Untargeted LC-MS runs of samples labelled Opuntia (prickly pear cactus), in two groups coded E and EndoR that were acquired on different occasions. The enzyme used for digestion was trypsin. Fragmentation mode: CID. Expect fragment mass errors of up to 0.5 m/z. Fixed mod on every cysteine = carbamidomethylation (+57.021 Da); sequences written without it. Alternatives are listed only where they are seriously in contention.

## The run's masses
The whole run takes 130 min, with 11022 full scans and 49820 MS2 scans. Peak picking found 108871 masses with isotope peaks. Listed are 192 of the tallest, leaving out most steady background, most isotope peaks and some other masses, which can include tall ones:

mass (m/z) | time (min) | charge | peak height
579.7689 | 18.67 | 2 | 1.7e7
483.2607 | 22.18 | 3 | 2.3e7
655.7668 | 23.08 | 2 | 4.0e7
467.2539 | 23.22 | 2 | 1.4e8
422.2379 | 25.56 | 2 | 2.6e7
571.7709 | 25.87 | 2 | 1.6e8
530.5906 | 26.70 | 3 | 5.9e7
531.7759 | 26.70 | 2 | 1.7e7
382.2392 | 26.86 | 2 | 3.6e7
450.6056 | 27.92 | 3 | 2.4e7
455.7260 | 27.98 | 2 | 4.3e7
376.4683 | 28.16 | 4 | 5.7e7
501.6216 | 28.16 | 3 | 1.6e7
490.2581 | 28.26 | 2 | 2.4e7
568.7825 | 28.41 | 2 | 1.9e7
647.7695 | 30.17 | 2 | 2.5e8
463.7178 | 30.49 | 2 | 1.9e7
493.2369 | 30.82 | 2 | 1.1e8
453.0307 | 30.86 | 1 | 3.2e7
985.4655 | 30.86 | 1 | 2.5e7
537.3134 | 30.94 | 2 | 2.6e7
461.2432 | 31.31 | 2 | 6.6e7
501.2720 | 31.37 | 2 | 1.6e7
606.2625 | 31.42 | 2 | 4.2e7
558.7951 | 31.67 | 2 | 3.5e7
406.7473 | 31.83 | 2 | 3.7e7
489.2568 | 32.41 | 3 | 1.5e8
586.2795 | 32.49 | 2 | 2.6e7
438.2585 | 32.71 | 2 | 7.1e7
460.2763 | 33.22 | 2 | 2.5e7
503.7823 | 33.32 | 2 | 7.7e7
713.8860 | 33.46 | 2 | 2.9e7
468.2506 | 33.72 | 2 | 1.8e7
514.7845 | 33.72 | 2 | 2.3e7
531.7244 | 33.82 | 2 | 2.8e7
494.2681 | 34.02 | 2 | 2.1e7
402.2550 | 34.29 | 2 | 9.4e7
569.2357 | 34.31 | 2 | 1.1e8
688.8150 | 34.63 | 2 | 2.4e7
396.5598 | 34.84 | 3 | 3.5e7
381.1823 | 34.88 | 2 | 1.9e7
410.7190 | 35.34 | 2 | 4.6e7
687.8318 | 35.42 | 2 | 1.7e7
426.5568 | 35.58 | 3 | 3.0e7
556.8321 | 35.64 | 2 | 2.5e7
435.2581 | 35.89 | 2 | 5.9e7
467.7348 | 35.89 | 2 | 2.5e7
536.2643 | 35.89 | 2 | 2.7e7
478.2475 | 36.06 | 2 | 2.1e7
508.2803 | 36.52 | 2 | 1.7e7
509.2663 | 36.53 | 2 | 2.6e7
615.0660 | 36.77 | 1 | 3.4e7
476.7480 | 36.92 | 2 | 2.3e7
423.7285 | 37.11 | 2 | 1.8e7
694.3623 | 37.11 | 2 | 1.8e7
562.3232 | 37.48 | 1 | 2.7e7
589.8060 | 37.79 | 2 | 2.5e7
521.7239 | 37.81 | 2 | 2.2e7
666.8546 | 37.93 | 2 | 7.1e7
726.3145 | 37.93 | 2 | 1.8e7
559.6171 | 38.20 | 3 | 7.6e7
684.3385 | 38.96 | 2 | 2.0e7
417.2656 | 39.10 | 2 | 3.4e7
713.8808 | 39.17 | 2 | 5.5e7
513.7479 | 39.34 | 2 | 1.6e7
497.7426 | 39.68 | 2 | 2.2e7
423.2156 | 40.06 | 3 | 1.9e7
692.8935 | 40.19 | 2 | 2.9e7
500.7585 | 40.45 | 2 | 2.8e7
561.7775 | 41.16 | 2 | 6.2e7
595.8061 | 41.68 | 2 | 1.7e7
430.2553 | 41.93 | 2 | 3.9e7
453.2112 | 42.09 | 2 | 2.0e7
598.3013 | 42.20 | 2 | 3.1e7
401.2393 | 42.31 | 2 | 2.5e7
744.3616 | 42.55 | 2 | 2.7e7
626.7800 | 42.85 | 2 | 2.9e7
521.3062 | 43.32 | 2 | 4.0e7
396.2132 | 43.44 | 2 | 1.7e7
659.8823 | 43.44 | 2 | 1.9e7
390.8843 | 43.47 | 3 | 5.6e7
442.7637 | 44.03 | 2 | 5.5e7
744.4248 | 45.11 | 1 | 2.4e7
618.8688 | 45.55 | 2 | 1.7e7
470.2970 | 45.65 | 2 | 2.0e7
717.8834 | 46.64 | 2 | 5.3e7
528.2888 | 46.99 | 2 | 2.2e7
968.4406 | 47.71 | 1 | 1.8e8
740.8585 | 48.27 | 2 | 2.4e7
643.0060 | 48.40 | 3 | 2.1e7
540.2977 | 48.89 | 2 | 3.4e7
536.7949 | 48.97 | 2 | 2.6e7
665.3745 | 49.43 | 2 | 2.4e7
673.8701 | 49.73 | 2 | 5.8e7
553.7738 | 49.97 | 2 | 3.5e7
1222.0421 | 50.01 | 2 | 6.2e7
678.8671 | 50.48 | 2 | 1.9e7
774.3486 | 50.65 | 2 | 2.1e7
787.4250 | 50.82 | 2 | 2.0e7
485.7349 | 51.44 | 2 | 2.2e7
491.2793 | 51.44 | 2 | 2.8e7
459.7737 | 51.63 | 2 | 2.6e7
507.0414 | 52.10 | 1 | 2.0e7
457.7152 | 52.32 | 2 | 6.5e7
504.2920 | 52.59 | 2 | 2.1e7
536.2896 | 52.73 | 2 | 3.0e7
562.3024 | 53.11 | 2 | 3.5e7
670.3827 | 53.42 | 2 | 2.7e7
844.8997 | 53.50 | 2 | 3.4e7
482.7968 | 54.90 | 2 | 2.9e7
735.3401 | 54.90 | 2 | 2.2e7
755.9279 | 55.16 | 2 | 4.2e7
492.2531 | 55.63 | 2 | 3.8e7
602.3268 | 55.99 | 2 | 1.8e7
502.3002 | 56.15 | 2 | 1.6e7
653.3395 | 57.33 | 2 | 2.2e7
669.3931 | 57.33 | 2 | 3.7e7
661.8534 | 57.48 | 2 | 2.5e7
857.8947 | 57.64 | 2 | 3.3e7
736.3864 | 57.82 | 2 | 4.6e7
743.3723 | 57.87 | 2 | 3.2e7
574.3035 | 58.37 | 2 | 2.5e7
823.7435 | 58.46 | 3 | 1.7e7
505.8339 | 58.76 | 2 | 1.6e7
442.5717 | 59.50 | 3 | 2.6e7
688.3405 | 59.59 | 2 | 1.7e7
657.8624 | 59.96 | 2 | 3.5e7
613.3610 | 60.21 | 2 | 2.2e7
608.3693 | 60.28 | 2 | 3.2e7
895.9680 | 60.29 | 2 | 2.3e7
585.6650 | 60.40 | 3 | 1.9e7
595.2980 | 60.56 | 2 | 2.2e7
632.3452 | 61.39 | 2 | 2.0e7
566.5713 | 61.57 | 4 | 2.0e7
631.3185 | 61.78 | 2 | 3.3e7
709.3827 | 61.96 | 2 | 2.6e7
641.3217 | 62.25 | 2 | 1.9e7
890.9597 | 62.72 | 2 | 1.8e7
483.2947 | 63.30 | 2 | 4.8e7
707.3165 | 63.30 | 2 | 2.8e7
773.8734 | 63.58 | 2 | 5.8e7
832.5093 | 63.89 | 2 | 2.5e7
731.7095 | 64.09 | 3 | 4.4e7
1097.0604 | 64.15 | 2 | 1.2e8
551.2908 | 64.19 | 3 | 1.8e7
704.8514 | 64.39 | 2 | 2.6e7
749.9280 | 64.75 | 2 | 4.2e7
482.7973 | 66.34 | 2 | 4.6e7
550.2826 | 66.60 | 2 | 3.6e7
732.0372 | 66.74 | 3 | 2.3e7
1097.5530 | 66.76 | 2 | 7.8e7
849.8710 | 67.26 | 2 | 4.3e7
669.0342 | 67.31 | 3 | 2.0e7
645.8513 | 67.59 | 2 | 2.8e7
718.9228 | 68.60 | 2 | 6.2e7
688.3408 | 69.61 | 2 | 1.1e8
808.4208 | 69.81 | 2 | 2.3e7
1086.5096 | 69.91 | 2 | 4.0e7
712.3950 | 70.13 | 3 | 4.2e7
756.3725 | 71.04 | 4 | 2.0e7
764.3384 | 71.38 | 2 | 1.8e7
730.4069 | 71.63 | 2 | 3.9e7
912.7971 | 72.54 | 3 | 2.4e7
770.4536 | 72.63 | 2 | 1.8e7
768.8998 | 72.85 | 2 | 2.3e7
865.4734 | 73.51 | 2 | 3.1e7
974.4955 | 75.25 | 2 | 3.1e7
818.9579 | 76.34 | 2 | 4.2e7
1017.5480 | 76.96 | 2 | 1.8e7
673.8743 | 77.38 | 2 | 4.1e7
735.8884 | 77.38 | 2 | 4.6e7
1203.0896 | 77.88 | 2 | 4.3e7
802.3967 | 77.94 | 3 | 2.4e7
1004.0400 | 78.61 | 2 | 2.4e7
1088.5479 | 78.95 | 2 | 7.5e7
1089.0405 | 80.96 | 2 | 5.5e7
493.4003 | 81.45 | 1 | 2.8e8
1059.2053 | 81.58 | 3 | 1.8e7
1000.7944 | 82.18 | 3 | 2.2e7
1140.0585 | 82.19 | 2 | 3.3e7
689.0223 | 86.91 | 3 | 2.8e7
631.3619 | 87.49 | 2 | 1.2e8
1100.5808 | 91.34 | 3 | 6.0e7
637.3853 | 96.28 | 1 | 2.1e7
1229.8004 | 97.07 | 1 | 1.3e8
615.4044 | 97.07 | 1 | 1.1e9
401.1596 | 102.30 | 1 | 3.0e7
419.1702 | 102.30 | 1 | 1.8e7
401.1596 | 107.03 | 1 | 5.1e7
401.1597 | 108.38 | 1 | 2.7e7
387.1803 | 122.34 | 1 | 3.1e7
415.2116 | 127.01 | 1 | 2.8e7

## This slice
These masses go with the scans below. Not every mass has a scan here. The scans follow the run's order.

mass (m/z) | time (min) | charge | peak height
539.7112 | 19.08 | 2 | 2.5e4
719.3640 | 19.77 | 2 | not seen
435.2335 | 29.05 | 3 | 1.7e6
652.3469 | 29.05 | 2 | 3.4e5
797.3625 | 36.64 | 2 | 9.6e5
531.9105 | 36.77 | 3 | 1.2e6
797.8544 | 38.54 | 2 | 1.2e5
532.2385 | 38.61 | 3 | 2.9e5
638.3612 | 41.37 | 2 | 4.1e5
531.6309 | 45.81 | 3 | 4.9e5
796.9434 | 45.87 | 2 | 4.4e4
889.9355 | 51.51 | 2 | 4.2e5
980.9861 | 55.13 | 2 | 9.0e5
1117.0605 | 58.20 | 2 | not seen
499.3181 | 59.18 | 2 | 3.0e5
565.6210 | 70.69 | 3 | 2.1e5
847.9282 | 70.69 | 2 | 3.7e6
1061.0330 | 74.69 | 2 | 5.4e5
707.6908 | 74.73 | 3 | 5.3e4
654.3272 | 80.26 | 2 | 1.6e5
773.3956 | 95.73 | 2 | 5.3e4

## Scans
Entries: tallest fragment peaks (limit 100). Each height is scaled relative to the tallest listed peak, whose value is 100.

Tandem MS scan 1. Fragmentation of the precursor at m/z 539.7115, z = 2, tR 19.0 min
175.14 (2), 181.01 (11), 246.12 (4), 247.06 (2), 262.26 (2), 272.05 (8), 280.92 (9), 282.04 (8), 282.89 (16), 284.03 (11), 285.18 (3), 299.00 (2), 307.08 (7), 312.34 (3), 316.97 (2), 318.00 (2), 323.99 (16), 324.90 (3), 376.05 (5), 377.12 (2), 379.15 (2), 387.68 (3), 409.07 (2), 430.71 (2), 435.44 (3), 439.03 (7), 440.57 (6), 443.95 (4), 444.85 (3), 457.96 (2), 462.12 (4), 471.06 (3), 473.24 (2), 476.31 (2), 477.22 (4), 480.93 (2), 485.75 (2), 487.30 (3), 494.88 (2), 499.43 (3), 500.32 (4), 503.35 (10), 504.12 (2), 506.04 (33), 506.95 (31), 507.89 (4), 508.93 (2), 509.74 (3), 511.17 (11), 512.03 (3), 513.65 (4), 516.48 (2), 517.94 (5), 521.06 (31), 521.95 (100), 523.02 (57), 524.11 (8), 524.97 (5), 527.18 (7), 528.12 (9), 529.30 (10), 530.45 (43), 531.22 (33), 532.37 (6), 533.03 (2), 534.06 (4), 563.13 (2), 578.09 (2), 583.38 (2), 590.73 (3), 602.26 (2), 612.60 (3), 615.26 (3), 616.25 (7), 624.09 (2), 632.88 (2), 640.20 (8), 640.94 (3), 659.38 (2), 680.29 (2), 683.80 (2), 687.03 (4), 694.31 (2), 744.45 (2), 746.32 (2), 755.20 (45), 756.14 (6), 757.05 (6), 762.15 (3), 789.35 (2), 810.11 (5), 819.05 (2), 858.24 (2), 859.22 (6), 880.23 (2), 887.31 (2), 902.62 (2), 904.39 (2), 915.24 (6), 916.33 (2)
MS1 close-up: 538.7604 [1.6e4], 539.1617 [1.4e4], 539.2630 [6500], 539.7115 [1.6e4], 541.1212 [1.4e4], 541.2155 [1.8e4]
Proposed sequence: YCDYTNDK (prob. 98%)
Peaks accounted for:
mz,ion
755.20,y6
530.45,parent-H2O++
323.99,b2
640.20,y5
439.03,b3
756.14,y6 13C
376.05,y3
477.22,y4

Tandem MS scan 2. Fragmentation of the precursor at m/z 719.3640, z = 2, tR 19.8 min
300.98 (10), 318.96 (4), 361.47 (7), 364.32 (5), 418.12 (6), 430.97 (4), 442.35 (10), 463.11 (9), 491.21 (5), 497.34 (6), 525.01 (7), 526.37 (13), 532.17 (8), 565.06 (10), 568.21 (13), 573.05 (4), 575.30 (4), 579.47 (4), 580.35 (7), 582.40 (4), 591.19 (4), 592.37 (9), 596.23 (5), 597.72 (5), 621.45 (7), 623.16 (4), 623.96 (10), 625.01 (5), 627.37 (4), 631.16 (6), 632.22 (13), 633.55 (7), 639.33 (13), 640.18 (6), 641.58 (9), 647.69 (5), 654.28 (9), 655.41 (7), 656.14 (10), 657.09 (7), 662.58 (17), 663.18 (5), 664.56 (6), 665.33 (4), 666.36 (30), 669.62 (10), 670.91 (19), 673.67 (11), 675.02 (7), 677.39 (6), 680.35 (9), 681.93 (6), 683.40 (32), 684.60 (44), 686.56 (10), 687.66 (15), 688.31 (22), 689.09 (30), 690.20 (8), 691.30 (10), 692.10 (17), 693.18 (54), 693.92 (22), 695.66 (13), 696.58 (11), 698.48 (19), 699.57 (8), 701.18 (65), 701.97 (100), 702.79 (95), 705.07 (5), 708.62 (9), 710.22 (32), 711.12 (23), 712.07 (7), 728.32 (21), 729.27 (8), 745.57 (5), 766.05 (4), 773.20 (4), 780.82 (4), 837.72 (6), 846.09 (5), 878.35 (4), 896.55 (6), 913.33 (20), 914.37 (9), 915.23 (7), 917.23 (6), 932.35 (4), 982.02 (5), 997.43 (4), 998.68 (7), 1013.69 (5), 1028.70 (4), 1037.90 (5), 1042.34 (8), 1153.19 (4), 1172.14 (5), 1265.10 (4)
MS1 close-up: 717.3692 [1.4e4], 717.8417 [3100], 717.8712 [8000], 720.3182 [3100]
Proposed sequence: [Gln->pyro-Glu]-QRQEGQPVSQAAR (prob. 99%)
Peaks accounted for:
mz,ion
693.18,b6-NH3
728.32,y7
913.33,y9
692.10,b6-H2O
565.06,b5-NH3
914.37,y9 13C
729.27,y7 13C
1042.34,y10
532.17,y5
631.16,y6

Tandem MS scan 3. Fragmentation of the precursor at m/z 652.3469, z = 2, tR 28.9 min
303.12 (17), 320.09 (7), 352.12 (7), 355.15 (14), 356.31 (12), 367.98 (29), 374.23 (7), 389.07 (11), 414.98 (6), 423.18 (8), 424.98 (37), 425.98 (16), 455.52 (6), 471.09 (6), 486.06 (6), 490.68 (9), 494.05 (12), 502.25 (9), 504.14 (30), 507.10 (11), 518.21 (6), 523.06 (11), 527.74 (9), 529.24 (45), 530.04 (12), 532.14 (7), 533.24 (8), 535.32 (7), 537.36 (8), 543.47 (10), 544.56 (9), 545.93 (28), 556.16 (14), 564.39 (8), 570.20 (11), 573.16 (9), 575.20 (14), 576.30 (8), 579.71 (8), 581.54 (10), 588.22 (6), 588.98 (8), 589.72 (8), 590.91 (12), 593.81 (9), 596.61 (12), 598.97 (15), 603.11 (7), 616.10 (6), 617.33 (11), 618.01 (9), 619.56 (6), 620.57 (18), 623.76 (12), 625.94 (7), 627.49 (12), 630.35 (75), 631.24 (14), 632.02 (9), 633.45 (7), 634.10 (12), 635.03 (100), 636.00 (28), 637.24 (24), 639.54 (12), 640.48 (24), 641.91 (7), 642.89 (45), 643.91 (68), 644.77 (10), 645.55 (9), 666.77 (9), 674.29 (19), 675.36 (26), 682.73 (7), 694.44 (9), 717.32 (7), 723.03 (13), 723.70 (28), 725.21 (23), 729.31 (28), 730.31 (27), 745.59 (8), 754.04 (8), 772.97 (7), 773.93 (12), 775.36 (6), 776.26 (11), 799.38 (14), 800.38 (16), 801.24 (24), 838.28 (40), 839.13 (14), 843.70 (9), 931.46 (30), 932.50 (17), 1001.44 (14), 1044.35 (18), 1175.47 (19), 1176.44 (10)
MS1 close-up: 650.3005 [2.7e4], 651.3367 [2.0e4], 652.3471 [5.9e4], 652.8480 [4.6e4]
Proposed sequence: KMIMAVTPEQR (prob. 99%)
Peaks accounted for:
mz,ion
630.35,y5
529.24,y4
642.89,parent-H2O++
931.46,y8
504.14,b4
729.31,y6
674.29,b6
1175.47,y10
1044.35,y9
303.12,y2
932.50,y8 13C
800.38,y7
355.15,b3-H2O
575.20,b5
631.24,y5 13C
1001.44,b9
1176.44,y10 13C
775.36,b7
414.98,y3-NH3
588.22,y10++
486.06,b4-H2O

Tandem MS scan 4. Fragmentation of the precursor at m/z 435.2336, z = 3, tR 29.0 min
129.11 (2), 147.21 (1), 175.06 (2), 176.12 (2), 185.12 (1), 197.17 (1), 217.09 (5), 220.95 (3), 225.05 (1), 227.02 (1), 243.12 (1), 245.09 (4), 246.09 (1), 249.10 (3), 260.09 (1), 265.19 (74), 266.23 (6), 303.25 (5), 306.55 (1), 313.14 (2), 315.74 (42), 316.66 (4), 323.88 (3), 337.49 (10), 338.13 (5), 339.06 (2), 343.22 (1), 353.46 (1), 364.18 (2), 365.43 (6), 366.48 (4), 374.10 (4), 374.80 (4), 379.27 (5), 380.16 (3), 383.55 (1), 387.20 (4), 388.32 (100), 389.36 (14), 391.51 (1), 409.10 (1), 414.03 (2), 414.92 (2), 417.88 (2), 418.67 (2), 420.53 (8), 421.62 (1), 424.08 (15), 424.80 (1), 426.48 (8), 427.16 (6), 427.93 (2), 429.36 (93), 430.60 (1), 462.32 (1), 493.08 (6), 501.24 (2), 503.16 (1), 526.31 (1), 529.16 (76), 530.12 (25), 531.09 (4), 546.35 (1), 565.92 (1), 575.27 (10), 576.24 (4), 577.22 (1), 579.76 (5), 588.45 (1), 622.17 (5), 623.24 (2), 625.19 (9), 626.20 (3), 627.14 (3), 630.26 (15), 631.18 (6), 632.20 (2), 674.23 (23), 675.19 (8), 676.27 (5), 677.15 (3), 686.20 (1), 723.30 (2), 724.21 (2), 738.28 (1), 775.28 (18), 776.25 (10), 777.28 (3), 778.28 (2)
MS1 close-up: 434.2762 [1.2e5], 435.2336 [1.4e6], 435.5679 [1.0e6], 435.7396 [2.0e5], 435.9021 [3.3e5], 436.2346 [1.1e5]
The same neutral mass as scan 3, at another charge and at about the same time. Shared peaks include scan 3's b5, b6, b7, y4 and y5.
Proposed sequence: KMIMAVTPEQR (prob. 99%)
Peaks accounted for:
mz,ion
388.32,b7++
429.36,parent-H2O+++
529.16,y4
265.19,y4++
315.74,y5++
530.12,y4 13C
674.23,b6
775.28,b7
630.26,y5
776.25,b7 13C
337.49,b6++
575.27,b5
675.19,b6 13C
631.18,y5 13C
576.24,b5 13C
501.24,b9++

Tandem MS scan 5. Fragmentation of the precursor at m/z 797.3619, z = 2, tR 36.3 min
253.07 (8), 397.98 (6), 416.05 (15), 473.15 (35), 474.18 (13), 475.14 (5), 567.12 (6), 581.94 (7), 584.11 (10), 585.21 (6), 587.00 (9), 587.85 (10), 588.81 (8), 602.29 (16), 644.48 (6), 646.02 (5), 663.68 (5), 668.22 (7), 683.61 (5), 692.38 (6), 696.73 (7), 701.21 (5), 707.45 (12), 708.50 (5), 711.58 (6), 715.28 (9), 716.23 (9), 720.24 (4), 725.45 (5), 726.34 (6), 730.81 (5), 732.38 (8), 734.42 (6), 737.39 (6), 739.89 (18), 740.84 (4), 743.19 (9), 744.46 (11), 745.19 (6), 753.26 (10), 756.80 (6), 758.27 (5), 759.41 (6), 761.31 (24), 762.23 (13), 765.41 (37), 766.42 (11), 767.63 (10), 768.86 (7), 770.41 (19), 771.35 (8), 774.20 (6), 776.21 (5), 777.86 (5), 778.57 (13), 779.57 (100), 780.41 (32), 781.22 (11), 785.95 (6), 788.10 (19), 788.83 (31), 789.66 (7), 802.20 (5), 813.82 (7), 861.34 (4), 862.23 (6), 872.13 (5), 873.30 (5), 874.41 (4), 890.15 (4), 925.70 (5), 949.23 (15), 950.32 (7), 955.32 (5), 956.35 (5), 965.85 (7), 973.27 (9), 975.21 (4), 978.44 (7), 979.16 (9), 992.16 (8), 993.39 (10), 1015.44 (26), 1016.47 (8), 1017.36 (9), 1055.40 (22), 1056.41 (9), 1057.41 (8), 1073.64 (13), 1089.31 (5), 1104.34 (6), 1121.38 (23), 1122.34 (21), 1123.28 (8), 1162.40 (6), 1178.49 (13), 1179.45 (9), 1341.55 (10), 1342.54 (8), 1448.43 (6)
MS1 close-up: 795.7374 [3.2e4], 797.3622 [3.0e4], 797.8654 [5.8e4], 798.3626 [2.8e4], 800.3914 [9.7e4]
Proposed sequence: DHYTQSFLEPNDK (prob. 99%)
Peaks accounted for:
mz,ion
473.15,y4
1121.38,b9
1122.34,b9 13C
788.10,parent-H2O++
739.89,y12++
602.29,y5
416.05,b3
949.23,y8
474.18,y4 13C
1178.49,y10
1341.55,y11
584.11,y5-H2O
1179.45,y10 13C
715.28,y6
253.07,b2
1342.54,y11 13C
950.32,y8 13C
397.98,b3-H2O
1104.34,b9-NH3
862.23,b7-NH3
861.34,b7-H2O

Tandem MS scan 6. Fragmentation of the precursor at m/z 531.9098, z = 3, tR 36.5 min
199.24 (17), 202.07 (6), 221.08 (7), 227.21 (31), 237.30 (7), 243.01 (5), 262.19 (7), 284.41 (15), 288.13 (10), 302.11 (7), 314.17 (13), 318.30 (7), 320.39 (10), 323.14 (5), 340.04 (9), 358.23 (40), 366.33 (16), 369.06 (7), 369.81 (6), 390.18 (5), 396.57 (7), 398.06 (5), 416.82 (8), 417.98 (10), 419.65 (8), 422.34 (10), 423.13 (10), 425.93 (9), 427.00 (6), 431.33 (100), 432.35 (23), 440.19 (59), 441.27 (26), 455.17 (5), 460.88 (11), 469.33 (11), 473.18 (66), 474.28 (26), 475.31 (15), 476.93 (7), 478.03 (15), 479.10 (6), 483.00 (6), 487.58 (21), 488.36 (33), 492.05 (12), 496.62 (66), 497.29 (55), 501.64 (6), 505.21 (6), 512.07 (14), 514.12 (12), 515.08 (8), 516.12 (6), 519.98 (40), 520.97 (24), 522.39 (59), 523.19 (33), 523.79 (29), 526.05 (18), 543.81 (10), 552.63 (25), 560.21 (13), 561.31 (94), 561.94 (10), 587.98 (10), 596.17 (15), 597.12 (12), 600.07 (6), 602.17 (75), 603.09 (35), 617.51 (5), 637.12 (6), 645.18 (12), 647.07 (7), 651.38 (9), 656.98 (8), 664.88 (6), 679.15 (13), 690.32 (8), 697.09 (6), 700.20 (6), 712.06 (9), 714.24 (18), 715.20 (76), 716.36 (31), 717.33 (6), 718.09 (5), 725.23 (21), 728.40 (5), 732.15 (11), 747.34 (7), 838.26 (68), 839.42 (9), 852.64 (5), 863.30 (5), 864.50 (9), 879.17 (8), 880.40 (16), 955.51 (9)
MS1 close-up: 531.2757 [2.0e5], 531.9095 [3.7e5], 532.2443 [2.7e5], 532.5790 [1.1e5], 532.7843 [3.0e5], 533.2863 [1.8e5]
The same neutral mass as scan 5, in a different charge state and at about the same time. The peaks in common include that scan's y4, y5 and y6.
Proposed sequence: DHYTQSFLEPNDK (prob. 98%)
Peaks accounted for:
mz,ion
431.33,b7-H2O++ or y7++
561.31,b9++
715.20,y6
602.17,y5
496.62,b8++
473.18,y4
440.19,b7++
358.23,y6++
603.09,y5 13C
716.36,y6 13C
474.28,y4 13C
526.05,parent-H2O+++
645.18,b5
732.15,b6
879.17,b7
262.19,y2
398.06,b3-H2O
455.17,y4-H2O

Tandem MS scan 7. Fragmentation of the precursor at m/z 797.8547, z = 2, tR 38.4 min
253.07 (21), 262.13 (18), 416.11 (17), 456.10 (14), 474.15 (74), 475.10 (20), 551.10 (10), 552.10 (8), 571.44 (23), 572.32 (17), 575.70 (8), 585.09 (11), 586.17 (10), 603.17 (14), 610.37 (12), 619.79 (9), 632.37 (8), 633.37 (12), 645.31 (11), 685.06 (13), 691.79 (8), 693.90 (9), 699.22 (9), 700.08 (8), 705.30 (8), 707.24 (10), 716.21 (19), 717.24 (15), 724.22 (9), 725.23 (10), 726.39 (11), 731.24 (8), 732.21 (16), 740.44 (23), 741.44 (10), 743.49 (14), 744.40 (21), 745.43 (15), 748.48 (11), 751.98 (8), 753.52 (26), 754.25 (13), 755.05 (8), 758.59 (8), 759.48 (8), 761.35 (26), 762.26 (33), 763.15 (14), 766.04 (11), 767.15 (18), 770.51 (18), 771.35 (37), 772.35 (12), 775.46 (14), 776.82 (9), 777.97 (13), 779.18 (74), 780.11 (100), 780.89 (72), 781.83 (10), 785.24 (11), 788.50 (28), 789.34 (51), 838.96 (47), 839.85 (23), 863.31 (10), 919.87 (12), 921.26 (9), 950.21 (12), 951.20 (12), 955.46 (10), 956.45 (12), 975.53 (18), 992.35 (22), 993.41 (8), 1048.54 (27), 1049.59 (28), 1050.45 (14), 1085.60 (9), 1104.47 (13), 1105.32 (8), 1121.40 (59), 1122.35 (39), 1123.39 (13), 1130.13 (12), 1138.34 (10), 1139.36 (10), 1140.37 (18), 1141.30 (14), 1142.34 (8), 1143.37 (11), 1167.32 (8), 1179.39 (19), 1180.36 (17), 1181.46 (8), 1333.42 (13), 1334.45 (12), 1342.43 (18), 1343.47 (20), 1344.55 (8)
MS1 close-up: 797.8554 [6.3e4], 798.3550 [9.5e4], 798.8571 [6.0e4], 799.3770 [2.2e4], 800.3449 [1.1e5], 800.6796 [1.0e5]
Against scan 5, this peptide measures about 0.99 Da heavier. Recurring here: that scan's b2, b3 and b9.
Proposed sequence: DHYTQSFLEPN[Deamidated]DK (prob. 98%)
Peaks accounted for:
mz,ion
474.15,y4
1121.40,b9
1122.35,b9 13C
740.44,y12++
992.35,b8
253.07,b2
475.10,y4 13C
1179.39,y10
716.21,y6
262.13,y2
1342.43,y11
416.11,b3
1180.36,y10 13C
732.21,b6
603.17,y5
456.10,y4-H2O
1333.42,b11
1334.45,b11 13C
645.31,b5
863.31,y7
699.22,y6-NH3
993.41,b8 13C

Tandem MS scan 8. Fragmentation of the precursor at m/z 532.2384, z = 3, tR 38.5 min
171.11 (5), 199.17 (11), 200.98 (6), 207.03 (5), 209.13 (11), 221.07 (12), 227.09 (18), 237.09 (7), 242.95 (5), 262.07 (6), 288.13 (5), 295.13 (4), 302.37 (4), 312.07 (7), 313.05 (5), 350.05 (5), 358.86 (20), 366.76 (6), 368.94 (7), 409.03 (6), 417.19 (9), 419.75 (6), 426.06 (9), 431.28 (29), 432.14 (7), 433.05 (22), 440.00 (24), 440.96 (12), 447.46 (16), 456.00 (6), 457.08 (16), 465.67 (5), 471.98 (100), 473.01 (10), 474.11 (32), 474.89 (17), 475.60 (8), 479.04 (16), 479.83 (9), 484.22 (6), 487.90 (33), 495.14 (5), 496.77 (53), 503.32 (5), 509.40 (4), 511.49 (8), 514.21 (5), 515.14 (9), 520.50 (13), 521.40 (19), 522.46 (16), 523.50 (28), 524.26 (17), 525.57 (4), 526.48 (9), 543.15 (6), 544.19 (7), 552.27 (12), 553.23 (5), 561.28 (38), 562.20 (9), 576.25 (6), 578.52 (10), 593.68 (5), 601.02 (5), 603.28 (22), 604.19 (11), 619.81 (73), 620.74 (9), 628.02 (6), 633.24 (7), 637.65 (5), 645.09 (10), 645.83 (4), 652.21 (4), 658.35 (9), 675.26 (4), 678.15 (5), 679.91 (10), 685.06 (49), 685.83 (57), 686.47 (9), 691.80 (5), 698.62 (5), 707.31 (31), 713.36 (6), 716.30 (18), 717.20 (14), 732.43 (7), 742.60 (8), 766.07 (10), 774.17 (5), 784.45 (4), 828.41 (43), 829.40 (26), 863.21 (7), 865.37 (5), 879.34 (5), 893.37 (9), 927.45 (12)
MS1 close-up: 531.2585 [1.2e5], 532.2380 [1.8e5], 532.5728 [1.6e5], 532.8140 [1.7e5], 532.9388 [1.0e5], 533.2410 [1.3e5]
The same neutral mass as scan 7, at another charge and at about the same time. Shared peaks include that scan's b5, y2, y4, y5 and y6.
Proposed sequence: DHYTQSFLEPN[Deamidated]DK (prob. 95%)
Peaks accounted for:
mz,ion
496.77,b8++
561.28,b9++
474.11,y4
431.28,b7-H2O++
603.28,y5
358.86,y6++
716.30,y6
457.08,y4-NH3
552.27,b9-H2O++
604.19,y5 13C
645.09,b5
526.48,parent-H2O+++
658.35,b11-H2O++
262.07,y2
879.34,b7

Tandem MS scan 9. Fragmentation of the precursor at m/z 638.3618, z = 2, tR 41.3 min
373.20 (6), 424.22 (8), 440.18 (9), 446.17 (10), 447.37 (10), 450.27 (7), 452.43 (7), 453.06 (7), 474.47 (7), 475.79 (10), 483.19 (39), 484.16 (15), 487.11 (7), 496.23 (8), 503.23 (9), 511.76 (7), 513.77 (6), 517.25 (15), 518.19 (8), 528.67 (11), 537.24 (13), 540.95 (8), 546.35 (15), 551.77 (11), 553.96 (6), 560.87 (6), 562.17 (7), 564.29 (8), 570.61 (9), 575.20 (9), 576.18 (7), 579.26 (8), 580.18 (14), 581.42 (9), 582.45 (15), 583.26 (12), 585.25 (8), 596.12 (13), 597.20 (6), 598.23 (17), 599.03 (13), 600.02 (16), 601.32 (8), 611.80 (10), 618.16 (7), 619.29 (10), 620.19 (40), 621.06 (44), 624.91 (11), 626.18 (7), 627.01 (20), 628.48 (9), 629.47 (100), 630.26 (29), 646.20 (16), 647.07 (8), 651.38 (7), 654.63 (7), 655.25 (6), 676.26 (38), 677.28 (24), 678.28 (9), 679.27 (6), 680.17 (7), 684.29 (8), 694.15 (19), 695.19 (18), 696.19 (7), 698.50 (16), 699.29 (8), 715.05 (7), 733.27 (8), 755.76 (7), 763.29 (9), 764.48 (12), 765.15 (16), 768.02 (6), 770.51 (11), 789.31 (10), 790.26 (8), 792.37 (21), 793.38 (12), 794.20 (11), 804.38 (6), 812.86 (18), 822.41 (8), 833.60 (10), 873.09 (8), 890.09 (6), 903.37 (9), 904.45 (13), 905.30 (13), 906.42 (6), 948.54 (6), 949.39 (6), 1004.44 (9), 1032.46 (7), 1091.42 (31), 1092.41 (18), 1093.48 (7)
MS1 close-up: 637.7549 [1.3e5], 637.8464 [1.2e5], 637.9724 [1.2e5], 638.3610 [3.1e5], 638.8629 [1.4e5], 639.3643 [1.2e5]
Proposed sequence: IASTNITESIVK (prob. 90%)
Peaks accounted for:
mz,ion
629.47,parent-H2O++
676.26,y6
1091.42,y10
1092.41,y10 13C
546.35,y10++
446.17,y4
789.31,y7
903.37,y8
575.20,y5
1004.44,y9
684.29,b7-NH3
487.11,b5
373.20,b4

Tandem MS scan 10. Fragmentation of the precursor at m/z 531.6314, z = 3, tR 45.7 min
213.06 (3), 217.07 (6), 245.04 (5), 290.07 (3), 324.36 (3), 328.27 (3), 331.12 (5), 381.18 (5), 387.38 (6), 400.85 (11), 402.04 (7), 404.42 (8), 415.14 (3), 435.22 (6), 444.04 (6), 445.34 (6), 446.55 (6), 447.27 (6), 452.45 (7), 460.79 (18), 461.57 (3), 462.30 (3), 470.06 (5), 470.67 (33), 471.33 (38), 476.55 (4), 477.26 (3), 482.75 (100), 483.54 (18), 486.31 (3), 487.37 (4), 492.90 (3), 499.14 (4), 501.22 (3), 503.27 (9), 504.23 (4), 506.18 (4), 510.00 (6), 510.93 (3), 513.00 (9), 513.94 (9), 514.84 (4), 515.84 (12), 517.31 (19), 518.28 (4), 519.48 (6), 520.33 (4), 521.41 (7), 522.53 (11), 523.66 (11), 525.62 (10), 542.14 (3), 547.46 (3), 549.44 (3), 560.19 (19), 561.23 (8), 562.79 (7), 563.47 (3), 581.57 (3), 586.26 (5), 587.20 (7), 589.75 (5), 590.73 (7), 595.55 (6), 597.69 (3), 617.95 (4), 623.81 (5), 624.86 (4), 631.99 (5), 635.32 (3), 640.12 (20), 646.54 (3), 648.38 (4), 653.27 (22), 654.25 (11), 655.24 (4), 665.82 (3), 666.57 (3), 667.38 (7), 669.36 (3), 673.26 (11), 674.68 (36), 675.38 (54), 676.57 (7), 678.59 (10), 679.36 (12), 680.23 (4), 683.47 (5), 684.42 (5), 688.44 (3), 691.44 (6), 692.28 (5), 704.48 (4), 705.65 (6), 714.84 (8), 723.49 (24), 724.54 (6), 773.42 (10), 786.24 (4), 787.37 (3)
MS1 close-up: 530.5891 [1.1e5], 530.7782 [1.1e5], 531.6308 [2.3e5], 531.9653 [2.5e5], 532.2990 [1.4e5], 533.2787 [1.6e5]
Proposed sequence: FPGLTHPGIIGTAPSK (prob. 99%)
Peaks accounted for:
mz,ion
482.75,y15+++
674.68,y14++
470.67,y10++
723.49,y15++
653.27,b6
560.19,y6
517.31,b10++
460.79,b9++
673.26,y7
654.25,b6 13C
525.62,parent-H2O+++
503.27,y5
404.42,b8++
561.23,y6 13C
331.12,y3
245.04,b2
504.23,y5 13C
415.14,b4

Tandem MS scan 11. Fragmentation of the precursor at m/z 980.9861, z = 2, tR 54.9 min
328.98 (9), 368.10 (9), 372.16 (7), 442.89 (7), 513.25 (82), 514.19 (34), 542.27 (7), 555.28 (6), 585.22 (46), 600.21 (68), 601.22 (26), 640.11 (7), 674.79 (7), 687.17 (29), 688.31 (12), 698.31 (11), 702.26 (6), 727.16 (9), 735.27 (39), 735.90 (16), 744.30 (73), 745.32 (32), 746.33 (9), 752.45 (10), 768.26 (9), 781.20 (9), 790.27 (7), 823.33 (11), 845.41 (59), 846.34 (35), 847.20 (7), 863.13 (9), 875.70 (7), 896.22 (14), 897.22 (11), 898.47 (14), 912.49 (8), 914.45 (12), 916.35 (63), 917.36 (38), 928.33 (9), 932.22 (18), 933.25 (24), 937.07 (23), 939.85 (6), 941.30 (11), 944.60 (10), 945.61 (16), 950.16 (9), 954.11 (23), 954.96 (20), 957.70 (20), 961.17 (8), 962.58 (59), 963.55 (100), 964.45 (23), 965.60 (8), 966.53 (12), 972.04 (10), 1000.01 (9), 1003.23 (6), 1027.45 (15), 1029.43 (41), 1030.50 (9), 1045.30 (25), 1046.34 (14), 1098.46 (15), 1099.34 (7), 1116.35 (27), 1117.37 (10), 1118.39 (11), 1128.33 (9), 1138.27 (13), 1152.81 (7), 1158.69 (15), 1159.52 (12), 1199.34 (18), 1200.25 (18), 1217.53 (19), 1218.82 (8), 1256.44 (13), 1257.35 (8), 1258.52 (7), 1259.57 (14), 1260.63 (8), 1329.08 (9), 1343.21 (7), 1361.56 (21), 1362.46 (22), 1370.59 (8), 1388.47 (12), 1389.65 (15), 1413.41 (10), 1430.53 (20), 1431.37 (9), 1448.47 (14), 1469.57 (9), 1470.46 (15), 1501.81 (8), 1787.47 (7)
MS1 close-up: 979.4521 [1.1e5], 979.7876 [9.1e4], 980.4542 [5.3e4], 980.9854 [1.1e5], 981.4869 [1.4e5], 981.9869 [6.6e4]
Proposed sequence: EGCIIETEIATGSSPQLR (prob. 99%)
Peaks accounted for:
mz,ion
513.25,y4
744.30,y7
600.21,y5
916.35,y9
845.41,y8
1029.43,y10
917.36,y9 13C
846.34,y8 13C
514.19,y4 13C
745.32,y7 13C
687.17,y6
1116.35,b10
601.22,y5 13C
1045.30,b9
1362.46,b13 13C
1361.56,b13
1430.53,b14-H2O
1217.53,b11
932.22,b8
1199.34,b11-H2O
1158.69,y11
1027.45,b9-H2O
1098.46,b10-H2O
1448.47,b14
1046.34,b9 13C
1259.57,y12
1256.44,b12-H2O
1388.47,y13
1159.52,y11 13C
688.31,y6 13C
972.04,parent-H2O++
1117.37,b10 13C
1431.37,b14-H2O 13C
328.98,b3-H2O
1030.50,y10 13C
727.16,y7-NH3
1501.81,y14
1260.63,y12 13C
1370.59,y13-H2O
1257.35,b12-H2O 13C
1099.34,b10-H2O 13C
702.26,b6
555.28,b5-H2O

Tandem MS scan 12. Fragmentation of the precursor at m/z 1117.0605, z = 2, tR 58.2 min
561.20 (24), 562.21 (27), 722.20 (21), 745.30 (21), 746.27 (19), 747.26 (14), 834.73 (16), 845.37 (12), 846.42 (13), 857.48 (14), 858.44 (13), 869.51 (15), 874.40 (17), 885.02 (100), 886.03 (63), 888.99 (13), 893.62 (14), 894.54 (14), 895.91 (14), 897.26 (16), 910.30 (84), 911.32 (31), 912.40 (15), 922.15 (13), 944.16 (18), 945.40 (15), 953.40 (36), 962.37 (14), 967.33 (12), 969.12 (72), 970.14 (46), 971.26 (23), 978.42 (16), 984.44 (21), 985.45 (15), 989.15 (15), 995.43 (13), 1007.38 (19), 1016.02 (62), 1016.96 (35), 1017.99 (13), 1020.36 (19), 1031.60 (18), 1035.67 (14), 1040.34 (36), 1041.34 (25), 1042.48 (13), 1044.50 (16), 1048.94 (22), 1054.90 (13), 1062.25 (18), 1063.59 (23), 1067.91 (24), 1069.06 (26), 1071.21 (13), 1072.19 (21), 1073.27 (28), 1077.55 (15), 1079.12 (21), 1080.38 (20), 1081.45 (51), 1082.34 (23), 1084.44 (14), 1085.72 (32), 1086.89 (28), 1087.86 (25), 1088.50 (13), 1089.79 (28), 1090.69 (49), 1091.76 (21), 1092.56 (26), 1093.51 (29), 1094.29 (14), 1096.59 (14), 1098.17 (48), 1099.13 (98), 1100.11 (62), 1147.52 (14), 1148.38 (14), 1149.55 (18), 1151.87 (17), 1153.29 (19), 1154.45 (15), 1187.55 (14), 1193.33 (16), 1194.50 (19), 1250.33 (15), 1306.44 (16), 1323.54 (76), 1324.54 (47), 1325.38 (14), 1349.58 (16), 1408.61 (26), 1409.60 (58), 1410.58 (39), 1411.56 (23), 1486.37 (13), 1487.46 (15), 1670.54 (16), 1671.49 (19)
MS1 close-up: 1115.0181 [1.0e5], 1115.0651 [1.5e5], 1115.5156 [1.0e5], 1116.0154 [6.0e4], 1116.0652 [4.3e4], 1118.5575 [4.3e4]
Proposed sequence: AMPNILMLRPADGNETAGAYK (prob. 90%)
Peaks accounted for:
mz,ion
910.30,y9
1323.54,b12
1016.02,y19++
1081.45,y20++
1324.54,b12 13C
1040.34,b9
911.32,y9 13C
1041.34,b9 13C
722.20,y7-NH3
1193.33,y12
1349.58,y13

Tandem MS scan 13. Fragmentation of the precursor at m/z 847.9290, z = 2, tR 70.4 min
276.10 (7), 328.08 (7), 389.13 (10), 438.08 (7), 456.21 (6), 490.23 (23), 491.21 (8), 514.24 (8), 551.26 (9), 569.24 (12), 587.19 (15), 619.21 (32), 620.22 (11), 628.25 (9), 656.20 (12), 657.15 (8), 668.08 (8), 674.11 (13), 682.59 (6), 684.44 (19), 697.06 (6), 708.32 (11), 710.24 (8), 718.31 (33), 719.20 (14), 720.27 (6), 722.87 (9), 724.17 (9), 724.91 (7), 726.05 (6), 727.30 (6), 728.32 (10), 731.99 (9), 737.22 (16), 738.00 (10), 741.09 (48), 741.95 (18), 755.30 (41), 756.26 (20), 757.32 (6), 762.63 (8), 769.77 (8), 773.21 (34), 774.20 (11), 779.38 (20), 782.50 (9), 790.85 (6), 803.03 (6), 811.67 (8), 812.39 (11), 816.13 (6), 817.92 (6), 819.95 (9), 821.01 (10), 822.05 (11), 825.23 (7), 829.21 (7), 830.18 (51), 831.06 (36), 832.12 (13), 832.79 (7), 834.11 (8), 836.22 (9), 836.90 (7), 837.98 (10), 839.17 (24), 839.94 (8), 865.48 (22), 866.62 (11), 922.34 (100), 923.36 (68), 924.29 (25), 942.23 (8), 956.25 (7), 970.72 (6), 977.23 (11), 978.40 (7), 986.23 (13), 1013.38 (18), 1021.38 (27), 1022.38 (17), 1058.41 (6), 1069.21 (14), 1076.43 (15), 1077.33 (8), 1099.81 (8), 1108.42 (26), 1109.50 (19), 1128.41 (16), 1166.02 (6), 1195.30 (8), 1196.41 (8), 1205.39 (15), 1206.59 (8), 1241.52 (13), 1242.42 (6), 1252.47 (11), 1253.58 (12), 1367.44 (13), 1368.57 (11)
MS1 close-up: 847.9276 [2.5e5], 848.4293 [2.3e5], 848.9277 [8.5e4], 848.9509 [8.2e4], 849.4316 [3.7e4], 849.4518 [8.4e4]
Proposed sequence: DVLDGSSVGFVETLEK (prob. 99%)
Peaks accounted for:
mz,ion
922.34,y8
923.36,y8 13C
830.18,b9
741.09,y14++
755.30,b8-H2O
773.21,b8
718.31,y6
619.21,y5
1021.38,y9
1108.42,y10
490.23,y4
865.48,y7
756.26,b8-H2O 13C
1109.50,y10 13C
684.44,y13++
1022.38,y9 13C
587.19,b6
1205.39,b12
1076.43,b11
719.20,y6 13C
1367.44,y13
674.11,b7
656.20,b7-H2O
620.22,y5 13C
866.62,y7 13C
1368.57,y13 13C
1252.47,y12
977.23,b10
774.20,b8 13C
389.13,y3
1206.59,b12 13C
491.21,y4 13C
1077.33,b11 13C
978.40,b10 13C
276.10,y2
328.08,b3
1058.41,b11-H2O

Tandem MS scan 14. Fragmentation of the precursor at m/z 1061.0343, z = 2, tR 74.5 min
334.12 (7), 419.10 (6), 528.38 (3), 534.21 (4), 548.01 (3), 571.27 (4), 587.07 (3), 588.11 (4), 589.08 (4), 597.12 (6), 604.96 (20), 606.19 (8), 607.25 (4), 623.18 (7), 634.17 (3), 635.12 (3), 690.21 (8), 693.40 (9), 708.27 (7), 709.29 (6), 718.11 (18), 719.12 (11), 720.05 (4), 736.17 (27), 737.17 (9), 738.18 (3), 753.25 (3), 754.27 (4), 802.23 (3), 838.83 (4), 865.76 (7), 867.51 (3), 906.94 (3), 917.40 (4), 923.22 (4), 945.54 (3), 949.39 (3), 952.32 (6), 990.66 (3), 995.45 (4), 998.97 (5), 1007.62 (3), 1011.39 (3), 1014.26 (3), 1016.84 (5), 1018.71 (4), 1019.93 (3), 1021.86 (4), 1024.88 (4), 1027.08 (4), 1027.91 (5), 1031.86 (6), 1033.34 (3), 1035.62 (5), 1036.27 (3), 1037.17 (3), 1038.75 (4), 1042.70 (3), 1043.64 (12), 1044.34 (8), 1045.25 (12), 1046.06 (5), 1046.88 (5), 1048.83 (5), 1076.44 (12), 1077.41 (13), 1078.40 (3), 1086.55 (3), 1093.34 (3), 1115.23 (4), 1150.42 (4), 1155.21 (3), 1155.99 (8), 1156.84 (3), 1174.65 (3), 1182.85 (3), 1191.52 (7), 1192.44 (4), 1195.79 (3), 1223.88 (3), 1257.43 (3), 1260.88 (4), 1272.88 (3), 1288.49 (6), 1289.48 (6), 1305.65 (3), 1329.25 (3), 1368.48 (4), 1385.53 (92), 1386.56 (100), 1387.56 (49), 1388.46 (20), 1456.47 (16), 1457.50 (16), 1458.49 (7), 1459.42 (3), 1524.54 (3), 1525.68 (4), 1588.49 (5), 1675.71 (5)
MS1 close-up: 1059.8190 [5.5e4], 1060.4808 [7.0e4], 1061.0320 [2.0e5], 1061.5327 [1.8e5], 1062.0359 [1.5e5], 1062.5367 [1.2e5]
Proposed sequence: FEGISMAPPDPILGVSEAYK (prob. 99%)
Peaks accounted for:
mz,ion
1386.56,y13 13C
1385.53,y13
736.17,b7
718.11,b7-H2O
1456.47,y14
1457.50,y14 13C
1076.44,y10
1045.25,b10
693.40,y13++
737.17,b7 13C
708.27,a7
1191.52,y11
334.12,b3
597.12,y5
419.10,a4
1289.48,y12 13C
1288.49,y12
1046.06,b10 13C
534.21,b5
1192.44,y11 13C
1524.54,b15
753.25,y7

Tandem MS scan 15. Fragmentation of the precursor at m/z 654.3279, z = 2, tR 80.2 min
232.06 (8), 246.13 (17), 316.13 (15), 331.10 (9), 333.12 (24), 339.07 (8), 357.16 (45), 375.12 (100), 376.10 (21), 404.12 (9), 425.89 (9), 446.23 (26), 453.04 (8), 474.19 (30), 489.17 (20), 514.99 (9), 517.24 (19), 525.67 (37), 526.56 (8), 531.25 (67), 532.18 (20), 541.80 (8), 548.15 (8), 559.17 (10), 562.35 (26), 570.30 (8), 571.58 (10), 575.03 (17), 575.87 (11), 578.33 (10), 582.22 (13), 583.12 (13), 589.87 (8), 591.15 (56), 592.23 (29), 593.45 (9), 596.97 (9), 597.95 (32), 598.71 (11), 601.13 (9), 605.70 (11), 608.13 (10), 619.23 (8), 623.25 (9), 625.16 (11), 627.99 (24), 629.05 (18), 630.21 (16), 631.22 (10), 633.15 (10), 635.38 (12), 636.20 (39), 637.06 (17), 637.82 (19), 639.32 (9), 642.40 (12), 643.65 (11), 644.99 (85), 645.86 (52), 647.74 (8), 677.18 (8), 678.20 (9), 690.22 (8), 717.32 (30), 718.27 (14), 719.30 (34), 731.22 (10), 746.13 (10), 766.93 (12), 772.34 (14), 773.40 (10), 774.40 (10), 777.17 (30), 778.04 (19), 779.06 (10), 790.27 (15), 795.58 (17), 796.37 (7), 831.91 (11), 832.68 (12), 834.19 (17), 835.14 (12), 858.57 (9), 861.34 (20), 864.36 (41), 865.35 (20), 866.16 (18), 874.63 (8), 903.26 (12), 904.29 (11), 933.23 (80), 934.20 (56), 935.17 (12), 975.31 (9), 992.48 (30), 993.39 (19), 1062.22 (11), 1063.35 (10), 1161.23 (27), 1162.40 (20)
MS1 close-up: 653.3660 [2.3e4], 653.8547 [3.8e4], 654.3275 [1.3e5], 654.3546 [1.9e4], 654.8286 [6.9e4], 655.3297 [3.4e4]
Proposed sequence: [Acetyl]-AAMQFWGVEVK (prob. 99%)
Peaks accounted for:
mz,ion
375.12,y3
644.99,parent-H2O++
933.23,b8
531.25,y5
591.15,b5
934.20,b8 13C
357.16,y3-H2O
864.36,y7
597.95,y10++
474.19,y4
717.32,y6
992.48,y8
777.17,b6
592.23,b5 13C
562.35,y9++
376.10,y3 13C
532.18,y5 13C
865.35,y7 13C
778.04,b6 13C
993.39,y8 13C
246.13,y2
834.19,b7
316.13,b3
718.27,y6 13C

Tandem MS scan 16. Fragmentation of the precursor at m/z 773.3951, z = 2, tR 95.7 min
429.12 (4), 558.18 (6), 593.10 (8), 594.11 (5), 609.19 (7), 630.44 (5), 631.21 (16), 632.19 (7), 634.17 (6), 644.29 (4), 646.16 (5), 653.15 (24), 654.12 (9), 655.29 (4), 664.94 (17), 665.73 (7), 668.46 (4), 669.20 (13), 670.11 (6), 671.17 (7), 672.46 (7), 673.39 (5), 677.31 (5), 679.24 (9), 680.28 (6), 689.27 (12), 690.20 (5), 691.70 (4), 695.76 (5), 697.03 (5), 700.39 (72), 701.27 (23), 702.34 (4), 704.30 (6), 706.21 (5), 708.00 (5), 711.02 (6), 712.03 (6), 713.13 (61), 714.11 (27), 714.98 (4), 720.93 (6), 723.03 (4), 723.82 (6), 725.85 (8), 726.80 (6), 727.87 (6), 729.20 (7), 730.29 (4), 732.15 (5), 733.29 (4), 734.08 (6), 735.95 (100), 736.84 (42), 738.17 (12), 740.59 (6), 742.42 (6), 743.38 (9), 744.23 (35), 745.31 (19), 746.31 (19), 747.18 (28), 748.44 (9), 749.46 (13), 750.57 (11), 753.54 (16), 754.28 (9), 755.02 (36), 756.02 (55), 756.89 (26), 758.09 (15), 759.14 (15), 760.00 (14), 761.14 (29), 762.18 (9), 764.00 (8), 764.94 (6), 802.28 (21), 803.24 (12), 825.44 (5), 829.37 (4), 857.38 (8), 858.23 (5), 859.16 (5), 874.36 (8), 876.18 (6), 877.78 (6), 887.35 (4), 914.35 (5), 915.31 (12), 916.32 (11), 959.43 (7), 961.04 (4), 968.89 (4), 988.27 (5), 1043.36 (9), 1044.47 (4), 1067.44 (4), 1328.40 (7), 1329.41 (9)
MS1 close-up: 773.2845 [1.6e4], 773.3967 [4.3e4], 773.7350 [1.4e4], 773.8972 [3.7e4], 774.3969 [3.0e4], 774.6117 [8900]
Proposed sequence: LSDLEMLLQDAVAAG (prob. 90%)
Peaks accounted for:
mz,ion
744.23,y8
802.28,b7
745.31,y8 13C
631.21,y7
915.31,b8
803.24,b7 13C
689.27,b6
1043.36,b9
857.38,y9
632.19,y7 13C
671.17,b6-H2O
558.18,b5
858.23,y9 13C
690.20,b6 13C
1044.47,b9 13C
429.12,b4

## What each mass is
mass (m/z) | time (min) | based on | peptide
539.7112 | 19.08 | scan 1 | YCDYTNDK
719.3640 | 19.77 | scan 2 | [Gln->pyro-Glu]-QRQEGQPVSQAAR
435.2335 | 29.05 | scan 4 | KMIMAVTPEQR
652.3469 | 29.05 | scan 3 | KMIMAVTPEQR
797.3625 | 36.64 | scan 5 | DHYTQSFLEPNDK
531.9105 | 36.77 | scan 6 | DHYTQSFLEPNDK
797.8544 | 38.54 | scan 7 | DHYTQSFLEPN[Deamidated]DK
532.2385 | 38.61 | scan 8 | DHYTQSFLEPN[Deamidated]DK
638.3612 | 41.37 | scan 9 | IASTNITESIVK
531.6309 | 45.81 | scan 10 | FPGLTHPGIIGTAPSK
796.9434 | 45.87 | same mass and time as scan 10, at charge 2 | FPGLTHPGIIGTAPSK
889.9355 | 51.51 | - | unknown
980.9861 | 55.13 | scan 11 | EGCIIETEIATGSSPQLR
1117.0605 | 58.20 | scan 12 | AMPNILMLRPADGNETAGAYK
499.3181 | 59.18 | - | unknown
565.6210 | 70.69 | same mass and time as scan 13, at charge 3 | DVLDGSSVGFVETLEK
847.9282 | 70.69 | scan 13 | DVLDGSSVGFVETLEK
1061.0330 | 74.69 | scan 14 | FEGISMAPPDPILGVSEAYK
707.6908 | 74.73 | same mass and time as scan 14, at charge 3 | FEGISMAPPDPILGVSEAYK
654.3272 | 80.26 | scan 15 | [Acetyl]-AAMQFWGVEVK
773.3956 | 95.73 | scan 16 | LSDLEMLLQDAVAAG